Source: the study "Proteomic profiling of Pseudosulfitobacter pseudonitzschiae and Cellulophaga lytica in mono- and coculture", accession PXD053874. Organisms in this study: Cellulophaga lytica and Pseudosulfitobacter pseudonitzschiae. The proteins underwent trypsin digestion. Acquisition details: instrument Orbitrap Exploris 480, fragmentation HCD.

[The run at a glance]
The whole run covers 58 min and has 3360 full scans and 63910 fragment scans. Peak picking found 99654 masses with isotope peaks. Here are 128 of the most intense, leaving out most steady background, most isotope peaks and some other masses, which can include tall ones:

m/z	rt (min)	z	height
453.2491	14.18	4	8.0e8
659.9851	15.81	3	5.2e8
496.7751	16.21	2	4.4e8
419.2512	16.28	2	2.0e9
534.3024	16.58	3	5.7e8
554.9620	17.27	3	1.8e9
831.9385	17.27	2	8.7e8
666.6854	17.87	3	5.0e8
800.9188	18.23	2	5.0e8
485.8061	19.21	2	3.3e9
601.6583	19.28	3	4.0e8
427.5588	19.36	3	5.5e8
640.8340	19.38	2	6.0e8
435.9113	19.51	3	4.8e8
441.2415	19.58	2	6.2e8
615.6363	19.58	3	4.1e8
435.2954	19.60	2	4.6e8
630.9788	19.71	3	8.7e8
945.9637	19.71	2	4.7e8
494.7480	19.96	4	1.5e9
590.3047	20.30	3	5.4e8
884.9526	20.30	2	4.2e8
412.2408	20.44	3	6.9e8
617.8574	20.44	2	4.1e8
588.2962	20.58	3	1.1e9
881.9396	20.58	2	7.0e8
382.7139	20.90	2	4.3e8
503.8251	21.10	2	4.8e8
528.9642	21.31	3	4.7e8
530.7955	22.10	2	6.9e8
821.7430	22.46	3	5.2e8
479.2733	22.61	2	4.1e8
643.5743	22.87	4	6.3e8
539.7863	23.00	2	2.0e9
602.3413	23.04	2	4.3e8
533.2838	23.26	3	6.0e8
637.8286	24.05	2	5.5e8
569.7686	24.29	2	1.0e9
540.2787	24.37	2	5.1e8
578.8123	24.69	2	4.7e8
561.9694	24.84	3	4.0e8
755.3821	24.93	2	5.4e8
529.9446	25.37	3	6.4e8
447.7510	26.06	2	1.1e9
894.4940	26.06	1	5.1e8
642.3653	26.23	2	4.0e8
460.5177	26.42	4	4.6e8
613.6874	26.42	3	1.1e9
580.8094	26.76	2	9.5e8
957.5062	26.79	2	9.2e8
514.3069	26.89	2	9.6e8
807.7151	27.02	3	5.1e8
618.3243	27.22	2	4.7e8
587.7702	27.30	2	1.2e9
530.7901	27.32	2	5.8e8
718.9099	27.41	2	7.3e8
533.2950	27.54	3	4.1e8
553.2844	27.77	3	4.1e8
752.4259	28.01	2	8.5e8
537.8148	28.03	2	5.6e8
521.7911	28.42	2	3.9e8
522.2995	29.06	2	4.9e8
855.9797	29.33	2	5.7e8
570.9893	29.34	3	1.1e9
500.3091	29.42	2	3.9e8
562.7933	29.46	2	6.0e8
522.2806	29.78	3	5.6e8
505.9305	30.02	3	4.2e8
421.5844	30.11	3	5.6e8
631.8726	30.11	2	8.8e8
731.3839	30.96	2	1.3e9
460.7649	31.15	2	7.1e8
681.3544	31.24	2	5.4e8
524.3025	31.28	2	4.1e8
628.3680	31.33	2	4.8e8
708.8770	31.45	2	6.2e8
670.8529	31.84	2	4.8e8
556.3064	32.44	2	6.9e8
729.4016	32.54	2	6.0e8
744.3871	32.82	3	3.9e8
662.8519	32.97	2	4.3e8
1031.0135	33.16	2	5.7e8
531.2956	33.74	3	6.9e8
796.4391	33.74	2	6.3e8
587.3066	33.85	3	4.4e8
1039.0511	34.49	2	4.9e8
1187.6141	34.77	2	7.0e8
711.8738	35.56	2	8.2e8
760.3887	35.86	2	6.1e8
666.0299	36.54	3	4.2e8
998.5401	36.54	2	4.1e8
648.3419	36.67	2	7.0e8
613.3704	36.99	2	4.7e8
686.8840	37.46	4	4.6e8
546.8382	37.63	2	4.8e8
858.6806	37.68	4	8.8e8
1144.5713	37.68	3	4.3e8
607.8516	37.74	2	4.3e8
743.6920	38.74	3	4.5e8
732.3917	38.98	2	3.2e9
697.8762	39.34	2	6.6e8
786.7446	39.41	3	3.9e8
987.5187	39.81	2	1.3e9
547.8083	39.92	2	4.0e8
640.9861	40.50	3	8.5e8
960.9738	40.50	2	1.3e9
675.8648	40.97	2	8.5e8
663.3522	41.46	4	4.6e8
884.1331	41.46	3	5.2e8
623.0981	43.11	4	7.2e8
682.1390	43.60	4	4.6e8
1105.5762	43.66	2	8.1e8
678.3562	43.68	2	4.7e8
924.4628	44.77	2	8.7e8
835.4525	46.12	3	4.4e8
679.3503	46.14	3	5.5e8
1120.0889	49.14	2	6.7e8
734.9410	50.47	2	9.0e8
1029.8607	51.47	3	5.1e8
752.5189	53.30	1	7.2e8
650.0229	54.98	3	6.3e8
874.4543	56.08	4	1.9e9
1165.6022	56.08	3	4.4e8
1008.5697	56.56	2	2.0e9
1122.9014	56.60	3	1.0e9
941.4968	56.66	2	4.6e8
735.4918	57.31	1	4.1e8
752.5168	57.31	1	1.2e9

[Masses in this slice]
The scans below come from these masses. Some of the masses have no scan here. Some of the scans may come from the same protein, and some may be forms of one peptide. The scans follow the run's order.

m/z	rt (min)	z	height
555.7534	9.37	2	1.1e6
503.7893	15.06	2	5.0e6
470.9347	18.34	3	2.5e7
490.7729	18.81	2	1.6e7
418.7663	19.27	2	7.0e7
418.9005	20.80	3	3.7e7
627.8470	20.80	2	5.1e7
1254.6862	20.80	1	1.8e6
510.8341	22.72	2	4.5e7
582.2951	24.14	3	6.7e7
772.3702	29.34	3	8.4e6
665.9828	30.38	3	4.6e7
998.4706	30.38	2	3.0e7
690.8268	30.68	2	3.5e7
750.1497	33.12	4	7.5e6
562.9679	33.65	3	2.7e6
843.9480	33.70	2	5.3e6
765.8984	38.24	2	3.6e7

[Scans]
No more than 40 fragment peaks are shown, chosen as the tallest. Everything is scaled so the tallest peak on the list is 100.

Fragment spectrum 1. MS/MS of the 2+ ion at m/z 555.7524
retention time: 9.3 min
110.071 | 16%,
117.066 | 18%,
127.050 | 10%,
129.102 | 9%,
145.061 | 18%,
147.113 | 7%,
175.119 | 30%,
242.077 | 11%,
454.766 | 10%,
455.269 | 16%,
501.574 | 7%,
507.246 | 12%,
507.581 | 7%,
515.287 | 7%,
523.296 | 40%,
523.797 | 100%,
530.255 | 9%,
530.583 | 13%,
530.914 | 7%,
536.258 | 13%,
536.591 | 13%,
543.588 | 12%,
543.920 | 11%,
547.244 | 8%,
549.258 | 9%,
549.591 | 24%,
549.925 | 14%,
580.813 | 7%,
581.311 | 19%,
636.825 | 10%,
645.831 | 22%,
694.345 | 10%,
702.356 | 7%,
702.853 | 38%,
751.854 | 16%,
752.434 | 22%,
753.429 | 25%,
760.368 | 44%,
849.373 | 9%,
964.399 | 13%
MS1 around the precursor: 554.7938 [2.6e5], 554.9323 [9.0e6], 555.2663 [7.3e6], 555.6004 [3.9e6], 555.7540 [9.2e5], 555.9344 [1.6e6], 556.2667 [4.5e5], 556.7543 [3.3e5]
Proposed peptides: {"NFRNEGMDK": "90%"}
Protein: Lysine--tRNA ligase (lysS, F0RBA9)
Peak assignments: y1-18 129.102, y1 147.113, prec-17^2 547.244, b7 849.373, b8 964.399

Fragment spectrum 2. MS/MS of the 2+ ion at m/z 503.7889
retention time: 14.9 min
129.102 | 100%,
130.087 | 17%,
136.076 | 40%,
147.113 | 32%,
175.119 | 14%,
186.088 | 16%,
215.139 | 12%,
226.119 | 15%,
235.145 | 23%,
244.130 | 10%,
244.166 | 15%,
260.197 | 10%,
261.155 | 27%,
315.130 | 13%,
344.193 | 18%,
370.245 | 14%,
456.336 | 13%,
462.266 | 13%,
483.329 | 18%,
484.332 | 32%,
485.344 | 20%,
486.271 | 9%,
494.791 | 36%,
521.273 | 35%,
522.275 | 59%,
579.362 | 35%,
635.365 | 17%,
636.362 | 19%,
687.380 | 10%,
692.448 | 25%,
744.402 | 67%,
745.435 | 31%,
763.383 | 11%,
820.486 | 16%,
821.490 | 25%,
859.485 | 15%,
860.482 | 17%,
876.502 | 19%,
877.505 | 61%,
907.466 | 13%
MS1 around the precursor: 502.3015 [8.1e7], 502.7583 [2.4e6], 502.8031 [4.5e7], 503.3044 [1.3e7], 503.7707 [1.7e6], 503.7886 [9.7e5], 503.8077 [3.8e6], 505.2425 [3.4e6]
Proposed peptides: {"ANELYLKR": "95%"}
Protein: Lysine--tRNA ligase (lysS, F0RBA9)
Peak assignments: imm Y 136.076, y1 175.119, b2 186.088, b3 315.130, y4 579.362, y5 692.448, y6 821.490

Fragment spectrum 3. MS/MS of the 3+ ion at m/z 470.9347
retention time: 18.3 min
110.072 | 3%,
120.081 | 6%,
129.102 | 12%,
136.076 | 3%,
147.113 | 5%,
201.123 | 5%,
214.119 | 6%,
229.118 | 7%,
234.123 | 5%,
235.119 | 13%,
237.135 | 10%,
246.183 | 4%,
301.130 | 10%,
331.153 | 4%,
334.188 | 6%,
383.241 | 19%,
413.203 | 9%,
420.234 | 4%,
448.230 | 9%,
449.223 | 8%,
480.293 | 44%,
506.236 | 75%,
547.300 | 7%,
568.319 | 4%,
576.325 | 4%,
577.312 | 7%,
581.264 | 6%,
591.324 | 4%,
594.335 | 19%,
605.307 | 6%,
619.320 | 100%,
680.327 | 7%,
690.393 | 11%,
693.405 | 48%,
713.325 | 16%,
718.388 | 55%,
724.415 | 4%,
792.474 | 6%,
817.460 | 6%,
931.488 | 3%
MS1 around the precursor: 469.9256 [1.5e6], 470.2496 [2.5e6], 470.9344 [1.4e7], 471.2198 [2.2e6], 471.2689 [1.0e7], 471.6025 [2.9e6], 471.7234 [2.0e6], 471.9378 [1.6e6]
Proposed peptides: {"RYADLVVNPHVK": "99%"}
Protein: Lysine--tRNA ligase (lysS, F0RBA9)
Peak assignments: imm H 110.072, y1-18 129.102, imm Y 136.076, y1 147.113, int DL-28 201.123, int VN 214.119, int DL 229.118, int PH 235.119, int HV 237.135, y2 246.183, int PHV 334.188, y3 383.241, int VNPH 448.230, y4 480.293, b4 506.236, y5-17 577.312, a5 591.324, y5 594.335, b5 619.320, a6 690.393, y6 693.405, b6 718.388, y7 792.474, b7 817.460

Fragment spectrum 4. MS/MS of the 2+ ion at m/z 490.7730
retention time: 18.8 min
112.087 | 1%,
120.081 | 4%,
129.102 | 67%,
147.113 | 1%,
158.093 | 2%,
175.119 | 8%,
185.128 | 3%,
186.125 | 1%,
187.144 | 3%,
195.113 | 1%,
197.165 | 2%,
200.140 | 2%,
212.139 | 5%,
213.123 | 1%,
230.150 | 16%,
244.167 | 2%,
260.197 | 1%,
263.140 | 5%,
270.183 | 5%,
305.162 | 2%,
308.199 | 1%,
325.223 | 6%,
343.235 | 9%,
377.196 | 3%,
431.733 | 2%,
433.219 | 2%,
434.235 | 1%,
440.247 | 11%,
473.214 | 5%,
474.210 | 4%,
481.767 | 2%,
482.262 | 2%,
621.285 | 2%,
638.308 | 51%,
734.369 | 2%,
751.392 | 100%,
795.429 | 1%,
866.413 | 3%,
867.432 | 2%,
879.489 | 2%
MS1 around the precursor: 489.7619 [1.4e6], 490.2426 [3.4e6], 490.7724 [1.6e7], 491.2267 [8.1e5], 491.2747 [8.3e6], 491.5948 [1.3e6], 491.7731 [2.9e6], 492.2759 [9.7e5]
Proposed peptides: {"TKLFNAMR": "99%"}
Protein: Lysine--tRNA ligase (lysS, F0RBA9)
Peak assignments: imm R-17 112.087, imm F 120.081, y1-17 158.093, y1 175.119, b2-18 212.139, b2-17 213.123, b2 230.150, b3-18 325.223, b3 343.235, y3 377.196, y7-17^2 431.733, y7^2 440.247, y4-17 474.210, prec-18^2 481.767, prec-17^2 482.262, y5-17 621.285, y5 638.308, y6-17 734.369, y6 751.392, y7 879.489

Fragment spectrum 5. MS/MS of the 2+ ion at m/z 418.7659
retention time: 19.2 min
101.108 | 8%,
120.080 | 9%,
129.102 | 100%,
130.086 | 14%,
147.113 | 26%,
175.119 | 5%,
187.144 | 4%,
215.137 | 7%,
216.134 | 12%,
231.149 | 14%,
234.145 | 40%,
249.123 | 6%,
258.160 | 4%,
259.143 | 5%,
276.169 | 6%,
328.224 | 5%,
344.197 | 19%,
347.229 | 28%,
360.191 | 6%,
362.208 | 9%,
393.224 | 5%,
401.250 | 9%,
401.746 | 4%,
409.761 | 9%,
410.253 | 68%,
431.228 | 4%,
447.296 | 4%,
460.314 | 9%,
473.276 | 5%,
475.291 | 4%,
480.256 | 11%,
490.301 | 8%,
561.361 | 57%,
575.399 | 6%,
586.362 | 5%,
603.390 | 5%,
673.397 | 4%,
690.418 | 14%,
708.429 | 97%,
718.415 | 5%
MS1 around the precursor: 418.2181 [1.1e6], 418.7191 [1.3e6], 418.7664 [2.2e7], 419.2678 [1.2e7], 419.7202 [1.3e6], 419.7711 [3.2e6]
Proposed peptides: {"KFTILSK": "99%"}
Protein: Lysine--tRNA ligase (lysS, F0RBA9)
Peak assignments: a1 101.108, imm F 120.080, y1-18 129.102, y1-17 130.086, y1 147.113, int TI-28 187.144, int TI 215.137, y2-18 216.134, y2 234.145, int FT 249.123, b2-18 258.160, b2-17 259.143, b2 276.169, int TIL 328.224, int FTI-18 344.197, y3 347.229, b3-17 360.191, int FTI 362.208, prec-18^2 409.761, prec-17^2 410.253, y4 460.314, b4-17 473.276, int FTIL 475.291, b4 490.301, y5 561.361, b5-17 586.362, b5 603.390, b6-17 673.397, b6 690.418, y6 708.429

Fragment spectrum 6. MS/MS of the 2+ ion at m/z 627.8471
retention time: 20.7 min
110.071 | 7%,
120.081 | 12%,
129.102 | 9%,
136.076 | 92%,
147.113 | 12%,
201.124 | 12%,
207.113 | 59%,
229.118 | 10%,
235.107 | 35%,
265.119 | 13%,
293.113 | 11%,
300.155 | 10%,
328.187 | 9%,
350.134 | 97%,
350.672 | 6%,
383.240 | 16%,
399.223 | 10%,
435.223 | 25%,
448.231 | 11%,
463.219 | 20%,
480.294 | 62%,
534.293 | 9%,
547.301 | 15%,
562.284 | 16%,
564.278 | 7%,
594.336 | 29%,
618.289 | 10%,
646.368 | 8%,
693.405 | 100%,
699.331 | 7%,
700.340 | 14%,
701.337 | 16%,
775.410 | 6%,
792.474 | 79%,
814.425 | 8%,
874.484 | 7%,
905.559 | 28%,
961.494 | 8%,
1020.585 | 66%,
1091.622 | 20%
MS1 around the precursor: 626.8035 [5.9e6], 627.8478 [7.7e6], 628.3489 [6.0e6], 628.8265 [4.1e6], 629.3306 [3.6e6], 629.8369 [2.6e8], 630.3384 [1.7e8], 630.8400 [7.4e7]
Relative to scan 3, the neutral mass is about 156.10 Da lighter. Recurring here: that scan's y1, y3, y4, y5, y6 and y7. Moved by the same mass: that scan's b4 to 350.134 (b3 here), b5 to 463.219 (b4 here), b6 to 562.284 (b5 here).
Proposed peptides: {"YADLVVNPHVK": "99%"}
Protein: Lysine--tRNA ligase (lysS, F0RBA9)
Peak assignments: imm H 110.071, y1-18 129.102, imm Y 136.076, y1 147.113, int DL-28 201.124, a2 207.113, int DL 229.118, b2 235.107, int ADL 300.155, int DLV 328.187, b3 350.134, y3 383.240, int ADLV 399.223, a4 435.223, int VNPH 448.231, b4 463.219, y4 480.294, a5 534.293, b5 562.284, y5 594.336, y6 693.405, y7 792.474, y8 905.559, y9 1020.585, y10 1091.622

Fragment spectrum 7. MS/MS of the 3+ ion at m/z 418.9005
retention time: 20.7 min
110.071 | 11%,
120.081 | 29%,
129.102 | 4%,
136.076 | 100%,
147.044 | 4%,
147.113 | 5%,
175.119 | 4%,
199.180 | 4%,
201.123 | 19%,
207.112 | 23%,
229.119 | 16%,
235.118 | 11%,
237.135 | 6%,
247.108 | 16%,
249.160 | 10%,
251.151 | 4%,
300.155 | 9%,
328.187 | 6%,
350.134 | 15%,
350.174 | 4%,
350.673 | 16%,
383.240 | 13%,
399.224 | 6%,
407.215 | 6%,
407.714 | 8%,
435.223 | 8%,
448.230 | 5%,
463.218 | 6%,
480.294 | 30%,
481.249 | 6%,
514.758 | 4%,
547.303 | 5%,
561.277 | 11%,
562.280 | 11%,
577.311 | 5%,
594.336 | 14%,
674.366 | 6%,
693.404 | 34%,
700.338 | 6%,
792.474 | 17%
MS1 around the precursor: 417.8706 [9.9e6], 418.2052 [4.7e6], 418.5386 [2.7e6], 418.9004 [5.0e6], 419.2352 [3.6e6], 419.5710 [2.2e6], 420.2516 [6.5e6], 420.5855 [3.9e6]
The same neutral mass as scan 6, at another charge and at about the same time. Recurring here: that scan's b3, b4, y1, y3, y4, y5, y6 and y7.
Proposed peptides: {"YADLVVNPHVK": "99%"}
Protein: Lysine--tRNA ligase (lysS, F0RBA9)
Peak assignments: imm H 110.071, y1-18 129.102, imm Y 136.076, y1 147.113, int DL-28 201.123, a2 207.112, int DL 229.119, int PH 235.118, int HV 237.135, int ADL 300.155, int DLV 328.187, b3 350.134, y3 383.240, int ADLV 399.224, a4 435.223, int VNPH 448.230, b4 463.218, y4 480.294, y5-17 577.311, y5 594.336, y6 693.404, y7 792.474

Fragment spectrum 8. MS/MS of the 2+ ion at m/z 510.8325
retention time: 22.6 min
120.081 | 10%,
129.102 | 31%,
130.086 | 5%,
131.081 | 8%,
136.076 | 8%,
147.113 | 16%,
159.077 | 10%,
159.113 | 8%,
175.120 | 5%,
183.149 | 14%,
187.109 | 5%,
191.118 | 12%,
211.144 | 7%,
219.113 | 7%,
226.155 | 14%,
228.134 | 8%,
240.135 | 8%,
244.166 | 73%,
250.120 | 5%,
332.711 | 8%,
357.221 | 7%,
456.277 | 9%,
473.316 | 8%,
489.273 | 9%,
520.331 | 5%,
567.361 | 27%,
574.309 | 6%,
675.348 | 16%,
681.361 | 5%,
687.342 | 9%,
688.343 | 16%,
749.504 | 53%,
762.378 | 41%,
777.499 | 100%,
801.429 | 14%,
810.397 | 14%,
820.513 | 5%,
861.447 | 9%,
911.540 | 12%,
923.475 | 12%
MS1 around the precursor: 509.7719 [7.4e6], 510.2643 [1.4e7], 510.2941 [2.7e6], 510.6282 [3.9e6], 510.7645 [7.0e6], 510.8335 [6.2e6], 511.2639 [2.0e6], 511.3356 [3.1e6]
Proposed peptides: {"SLRPLPLPK": "99%"}
Protein: Lysine--tRNA ligase (lysS, F0RBA9)
Peak assignments: y1-18 129.102, y1-17 130.086, y1 147.113, y2-18 226.155, y2 244.166, b6^2 332.711, b3 357.221, b5 567.361, a7 749.504, b7 777.499

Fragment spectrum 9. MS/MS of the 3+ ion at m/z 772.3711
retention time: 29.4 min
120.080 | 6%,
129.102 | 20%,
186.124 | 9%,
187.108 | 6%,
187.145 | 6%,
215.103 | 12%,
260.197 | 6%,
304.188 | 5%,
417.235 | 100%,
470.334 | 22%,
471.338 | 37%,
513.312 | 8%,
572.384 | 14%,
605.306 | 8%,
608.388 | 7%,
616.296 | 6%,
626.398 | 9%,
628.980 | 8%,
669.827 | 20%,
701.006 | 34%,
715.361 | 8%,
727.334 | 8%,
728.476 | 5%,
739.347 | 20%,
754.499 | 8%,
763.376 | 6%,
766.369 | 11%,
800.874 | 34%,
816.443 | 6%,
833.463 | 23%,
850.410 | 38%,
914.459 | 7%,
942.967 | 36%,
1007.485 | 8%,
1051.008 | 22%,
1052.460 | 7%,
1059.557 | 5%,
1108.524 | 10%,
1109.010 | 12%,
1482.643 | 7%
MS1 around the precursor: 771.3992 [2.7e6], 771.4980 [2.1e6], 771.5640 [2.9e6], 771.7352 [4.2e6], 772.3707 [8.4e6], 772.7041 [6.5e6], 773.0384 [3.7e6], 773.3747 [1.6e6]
Proposed peptides: {"VDSEGKVFDEFNDPELRYR": "99%"}
Protein: Lysine--tRNA ligase (lysS, F0RBA9)
Peak assignments: imm F 120.080, int GK 186.124, a2 187.108, b2 215.103, y4^2 304.188, y6^2 417.235, y9^2 605.306, b6 616.296, y10^2 669.827, y17^3 701.006, b7 715.361, y11^2 727.334, y18^3 739.347, prec-18^3 766.369, y12^2 800.874, y6-17 816.443, y6 833.463, y13^2 850.410, y14^2 914.459, y15^2 942.967, y16^2 1007.485, y17^2 1051.008, y18^2 1108.524, b13 1482.643

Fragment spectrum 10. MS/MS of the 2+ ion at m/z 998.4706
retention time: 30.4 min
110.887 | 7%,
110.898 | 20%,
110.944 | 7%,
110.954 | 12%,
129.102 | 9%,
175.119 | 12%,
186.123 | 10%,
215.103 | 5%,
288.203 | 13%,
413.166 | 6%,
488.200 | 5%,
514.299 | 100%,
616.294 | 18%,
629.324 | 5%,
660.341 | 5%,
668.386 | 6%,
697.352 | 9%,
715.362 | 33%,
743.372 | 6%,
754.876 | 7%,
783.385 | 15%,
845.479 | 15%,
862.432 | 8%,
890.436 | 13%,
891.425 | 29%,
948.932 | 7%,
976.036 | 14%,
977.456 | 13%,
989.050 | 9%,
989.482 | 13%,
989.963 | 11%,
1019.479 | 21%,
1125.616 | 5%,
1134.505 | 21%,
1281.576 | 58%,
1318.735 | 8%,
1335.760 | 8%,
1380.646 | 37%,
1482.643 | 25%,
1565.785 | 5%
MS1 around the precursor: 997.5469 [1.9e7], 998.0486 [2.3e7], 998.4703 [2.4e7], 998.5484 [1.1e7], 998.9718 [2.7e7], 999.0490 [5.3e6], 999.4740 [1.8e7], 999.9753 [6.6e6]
Compared with scan 9, the neutral mass is about 319.16 Da lighter. Recurring here: that scan's b2, b6, b7 and b13. Shifted by that mass, divided by the ion's charge: scan 9's y6 to 514.299 (y4 here), y14^2 to 754.876 (y12^2 here), y15^2 to 783.385 (y13^2 here), y17^2 to 891.425 (y15^2 here), y18^2 to 948.932 (y16^2 here).
Proposed peptides: {"VDSEGKVFDEFNDPELR": "99%"}
Protein: Lysine--tRNA ligase (lysS, F0RBA9)
Peak assignments: y1 175.119, int GK 186.123, b2 215.103, y2 288.203, b4-18 413.166, b5 488.200, y4 514.299, b6 616.294, y5 629.324, b7-18 697.352, b7 715.362, y6 743.372, y12^2 754.876, y13^2 783.385, b8 862.432, y7 890.436, y15^2 891.425, y16^2 948.932, b9 977.456, prec-17^2 989.963, y8 1019.479, y9 1134.505, y10 1281.576, y11 1380.646, b13 1482.643

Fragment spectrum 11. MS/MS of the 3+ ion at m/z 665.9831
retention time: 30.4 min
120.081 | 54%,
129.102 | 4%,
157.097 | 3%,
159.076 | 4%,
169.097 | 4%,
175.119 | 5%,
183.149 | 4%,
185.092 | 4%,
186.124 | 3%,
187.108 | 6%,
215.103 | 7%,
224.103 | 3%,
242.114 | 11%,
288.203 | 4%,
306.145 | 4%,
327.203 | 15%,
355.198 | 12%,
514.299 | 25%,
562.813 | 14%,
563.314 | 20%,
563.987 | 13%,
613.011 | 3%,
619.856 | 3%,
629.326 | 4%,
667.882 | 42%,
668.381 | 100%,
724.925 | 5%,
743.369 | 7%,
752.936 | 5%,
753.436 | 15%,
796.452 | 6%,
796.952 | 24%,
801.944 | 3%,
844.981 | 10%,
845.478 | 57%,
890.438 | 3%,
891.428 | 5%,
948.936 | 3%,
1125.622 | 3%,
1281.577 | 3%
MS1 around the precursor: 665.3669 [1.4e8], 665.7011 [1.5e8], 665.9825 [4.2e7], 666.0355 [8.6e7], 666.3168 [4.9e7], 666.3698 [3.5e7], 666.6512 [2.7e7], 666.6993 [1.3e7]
The same neutral mass as scan 10, in a different charge state and at about the same time. Shared peaks include that scan's y2, y4, y5, y6, y7, y10, y15^2 and y16^2.
Proposed peptides: {"VDSEGKVFDEFNDPELR": "99%"}
Protein: Lysine--tRNA ligase (lysS, F0RBA9)
Peak assignments: imm F 120.081, y1 175.119, a2 187.108, b2 215.103, y2 288.203, y4 514.299, y5 629.326, y6 743.369, y7 890.438, y15^2 891.428, y16^2 948.936, y10 1281.577

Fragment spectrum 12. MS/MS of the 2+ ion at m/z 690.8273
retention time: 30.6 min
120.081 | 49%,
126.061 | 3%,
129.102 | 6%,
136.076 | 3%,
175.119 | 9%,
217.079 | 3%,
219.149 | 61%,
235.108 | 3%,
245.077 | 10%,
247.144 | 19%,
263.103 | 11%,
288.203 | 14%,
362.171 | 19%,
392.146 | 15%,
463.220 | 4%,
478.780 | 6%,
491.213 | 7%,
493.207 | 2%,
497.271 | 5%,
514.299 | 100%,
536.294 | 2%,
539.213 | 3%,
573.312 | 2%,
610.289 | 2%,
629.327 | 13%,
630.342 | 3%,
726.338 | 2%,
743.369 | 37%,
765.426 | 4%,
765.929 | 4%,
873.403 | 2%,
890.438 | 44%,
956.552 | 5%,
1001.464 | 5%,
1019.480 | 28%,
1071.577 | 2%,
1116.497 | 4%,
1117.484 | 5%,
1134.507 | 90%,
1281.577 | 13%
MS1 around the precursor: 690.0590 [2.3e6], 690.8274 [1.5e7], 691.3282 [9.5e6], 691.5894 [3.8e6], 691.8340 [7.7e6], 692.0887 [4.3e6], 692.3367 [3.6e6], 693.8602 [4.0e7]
Compared with scan 10, the neutral mass is about 615.29 Da lighter. Recurring here: that scan's y2, y4, y5, y6, y7, y8, y9 and y10. Shifted by that mass: that scan's b8 to 247.144 (b2 here), b9 to 362.171 (b3 here).
Proposed peptides: {"VFDEFNDPELR": "99%"}
Protein: Lysine--tRNA ligase (lysS, F0RBA9)
Peak assignments: imm F 120.081, y1 175.119, a2 219.149, int FD-28 235.108, int DE 245.077, b2 247.144, int FD 263.103, y2 288.203, b3 362.171, int FDE 392.146, a4 463.220, b4 491.213, y4-17 497.271, y4 514.299, int FDEF 539.213, y5 629.327, y6-17 726.338, y6 743.369, y7-17 873.403, y7 890.438, y8-18 1001.464, y8 1019.480, y9-18 1116.497, y9-17 1117.484, y9 1134.507, y10 1281.577

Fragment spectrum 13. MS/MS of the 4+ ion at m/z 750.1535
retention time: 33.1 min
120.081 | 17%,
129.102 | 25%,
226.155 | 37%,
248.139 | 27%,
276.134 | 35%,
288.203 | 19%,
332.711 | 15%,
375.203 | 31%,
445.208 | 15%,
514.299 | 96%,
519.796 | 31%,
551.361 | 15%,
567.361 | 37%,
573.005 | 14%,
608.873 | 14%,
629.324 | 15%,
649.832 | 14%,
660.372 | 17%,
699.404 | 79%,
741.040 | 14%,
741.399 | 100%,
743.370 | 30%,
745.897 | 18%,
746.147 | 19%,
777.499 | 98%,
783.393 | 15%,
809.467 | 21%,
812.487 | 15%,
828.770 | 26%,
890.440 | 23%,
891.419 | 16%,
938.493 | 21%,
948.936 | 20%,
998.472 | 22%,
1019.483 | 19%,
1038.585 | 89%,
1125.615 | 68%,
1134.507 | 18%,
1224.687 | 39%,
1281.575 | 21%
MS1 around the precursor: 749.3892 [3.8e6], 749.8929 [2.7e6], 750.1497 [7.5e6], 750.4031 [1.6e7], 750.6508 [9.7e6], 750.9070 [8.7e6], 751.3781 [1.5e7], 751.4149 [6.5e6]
Against scan 11, the neutral mass is about 1001.66 Da heavier. The peaks in common include that scan's y2, y4, y5, y6, y7, y10, y15^2 and y16^2.
Proposed peptides: {"SLRPLPLPKVDSEGKVFDEFNDPELR": "90%"}
Protein: Lysine--tRNA ligase (lysS, F0RBA9)
Peak assignments: imm F 120.081, int PK 226.155, y2 288.203, b6^2 332.711, y4 514.299, b10^2 551.361, b5 567.361, b16^3 573.005, b11^2 608.873, y5 629.324, b18^3 660.372, y19^3 741.040, y6 743.370, prec-17^4 745.897, prec-17^4 iso1 746.147, b7 777.499, y13^2 783.393, b15^2 809.467, b22^3 828.770, y7 890.440, y15^2 891.419, y16^2 948.936, y17^2 998.472, y8 1019.483, y9 1134.507, y10 1281.575

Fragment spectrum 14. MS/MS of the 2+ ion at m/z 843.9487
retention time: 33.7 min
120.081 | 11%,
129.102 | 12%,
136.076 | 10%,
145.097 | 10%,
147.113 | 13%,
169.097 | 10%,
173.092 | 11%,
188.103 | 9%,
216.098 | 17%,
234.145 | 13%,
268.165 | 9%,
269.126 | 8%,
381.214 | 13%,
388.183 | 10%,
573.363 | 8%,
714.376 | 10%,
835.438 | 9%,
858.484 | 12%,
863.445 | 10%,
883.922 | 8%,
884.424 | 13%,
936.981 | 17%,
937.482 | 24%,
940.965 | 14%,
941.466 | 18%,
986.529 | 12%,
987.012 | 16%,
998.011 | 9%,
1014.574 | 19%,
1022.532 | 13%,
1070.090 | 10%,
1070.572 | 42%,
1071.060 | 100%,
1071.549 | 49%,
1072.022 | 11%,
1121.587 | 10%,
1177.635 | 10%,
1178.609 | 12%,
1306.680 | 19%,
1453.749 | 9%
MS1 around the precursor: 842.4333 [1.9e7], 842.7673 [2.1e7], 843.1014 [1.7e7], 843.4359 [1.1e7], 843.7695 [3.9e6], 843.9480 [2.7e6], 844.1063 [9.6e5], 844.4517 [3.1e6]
Proposed peptides: {"RLIVGGFDGVYEFSK": "90%"}
Protein: Lysine--tRNA ligase (lysS, F0RBA9)
Peak assignments: imm F 120.081, y1-18 129.102, imm Y 136.076, y1 147.113, y2 234.145, y3 381.214, prec-17^2 835.438, b8 858.484, b10 1014.574, b11 1177.635, b12 1306.680, b13 1453.749

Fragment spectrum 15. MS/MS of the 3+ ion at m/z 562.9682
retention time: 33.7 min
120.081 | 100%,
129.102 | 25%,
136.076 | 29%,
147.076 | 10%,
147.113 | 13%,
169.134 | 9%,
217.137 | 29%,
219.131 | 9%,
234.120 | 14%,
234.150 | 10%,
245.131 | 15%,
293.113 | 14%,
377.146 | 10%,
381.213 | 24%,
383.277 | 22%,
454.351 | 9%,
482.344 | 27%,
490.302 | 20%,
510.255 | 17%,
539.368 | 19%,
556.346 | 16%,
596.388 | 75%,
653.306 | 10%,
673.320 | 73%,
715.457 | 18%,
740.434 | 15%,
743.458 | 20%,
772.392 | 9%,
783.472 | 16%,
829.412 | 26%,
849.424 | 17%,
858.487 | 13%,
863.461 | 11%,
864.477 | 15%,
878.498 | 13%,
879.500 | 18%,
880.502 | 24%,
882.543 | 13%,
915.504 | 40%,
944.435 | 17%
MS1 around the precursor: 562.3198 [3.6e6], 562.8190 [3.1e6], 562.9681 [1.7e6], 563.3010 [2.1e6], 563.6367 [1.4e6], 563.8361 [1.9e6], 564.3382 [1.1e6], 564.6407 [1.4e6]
Same neutral mass as scan 14, in a different charge state and at about the same time. The peaks in common include that scan's b8, y1 and y3.
Proposed peptides: {"RLIVGGFDGVYEFSK": "99%"}
Protein: Lysine--tRNA ligase (lysS, F0RBA9)
Peak assignments: imm F 120.081, y1-18 129.102, imm Y 136.076, y1 147.113, int YE 293.113, int GGFD 377.146, y3 381.213, b3 383.277, a4 454.351, b4 482.344, y4 510.255, b5 539.368, b6 596.388, y5 673.320, a7 715.457, b7 743.458, y6 772.392, y7 829.412, b8 858.487, b9 915.504, y8 944.435

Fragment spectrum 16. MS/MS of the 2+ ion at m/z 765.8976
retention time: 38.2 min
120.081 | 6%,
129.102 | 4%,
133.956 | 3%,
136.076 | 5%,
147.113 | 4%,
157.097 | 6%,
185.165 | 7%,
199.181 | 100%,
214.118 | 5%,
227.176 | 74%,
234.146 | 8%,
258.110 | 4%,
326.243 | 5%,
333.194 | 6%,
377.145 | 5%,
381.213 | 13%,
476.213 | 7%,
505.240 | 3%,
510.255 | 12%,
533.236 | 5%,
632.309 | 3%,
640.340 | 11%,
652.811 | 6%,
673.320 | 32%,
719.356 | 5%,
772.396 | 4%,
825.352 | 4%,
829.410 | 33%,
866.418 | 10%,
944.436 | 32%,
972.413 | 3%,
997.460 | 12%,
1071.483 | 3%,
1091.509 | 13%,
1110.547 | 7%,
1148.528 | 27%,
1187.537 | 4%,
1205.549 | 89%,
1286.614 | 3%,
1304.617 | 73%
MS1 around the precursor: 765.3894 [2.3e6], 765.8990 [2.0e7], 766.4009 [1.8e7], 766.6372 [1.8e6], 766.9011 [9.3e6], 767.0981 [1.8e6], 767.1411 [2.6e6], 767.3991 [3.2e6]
Compared with scan 15, the neutral mass is about 156.10 Da lighter. Recurring here: that scan's y1, y3, y4, y5, y7 and y8. Moved by the same mass: scan 15's b3 to 227.176 (b2 here), b4 to 326.243 (b3 here).
Proposed peptides: {"LIVGGFDGVYEFSK": "99%"}
Protein: Lysine--tRNA ligase (lysS, F0RBA9)
Peak assignments: imm F 120.081, y1-18 129.102, imm Y 136.076, y1 147.113, int VG 157.097, a2 199.181, int VGG 214.118, b2 227.176, y2 234.146, b3 326.243, int GGFD 377.145, y3 381.213, y4 510.255, y12^2 652.811, y5 673.320, y7 829.410, y8 944.436, y9 1091.509, y10 1148.528, y11-18 1187.537, y11 1205.549, y12-18 1286.614, y12 1304.617

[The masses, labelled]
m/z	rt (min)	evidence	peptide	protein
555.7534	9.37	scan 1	NFRNEGMDK	lysS
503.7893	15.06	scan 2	ANELYLKR	lysS
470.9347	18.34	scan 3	RYADLVVNPHVK	lysS
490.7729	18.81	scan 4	TKLFNAMR	lysS
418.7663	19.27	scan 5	KFTILSK	lysS
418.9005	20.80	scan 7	YADLVVNPHVK	lysS
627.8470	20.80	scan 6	YADLVVNPHVK	lysS
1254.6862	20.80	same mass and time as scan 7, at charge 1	YADLVVNPHVK	lysS
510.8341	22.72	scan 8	SLRPLPLPK	lysS
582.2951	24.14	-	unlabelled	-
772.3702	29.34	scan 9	VDSEGKVFDEFNDPELRYR	lysS
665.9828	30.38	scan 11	VDSEGKVFDEFNDPELR	lysS
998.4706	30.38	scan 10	VDSEGKVFDEFNDPELR	lysS
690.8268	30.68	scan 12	VFDEFNDPELR	lysS
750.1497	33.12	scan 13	SLRPLPLPKVDSEGKVFDEFNDPELR	lysS
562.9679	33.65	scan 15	RLIVGGFDGVYEFSK	lysS
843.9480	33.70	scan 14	RLIVGGFDGVYEFSK	lysS
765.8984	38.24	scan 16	LIVGGFDGVYEFSK	lysS

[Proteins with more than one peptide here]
- Scans 1, 2, 3, 4, 5, 6, 7, 8, 9, 10, 11, 12, 13, 14, 15 and 16: 13 peptides of Lysine--tRNA ligase (lysS, F0RBA9). These scans cover residues 128-162, 164-175, 182-189 and 233-263 of its 563 residues.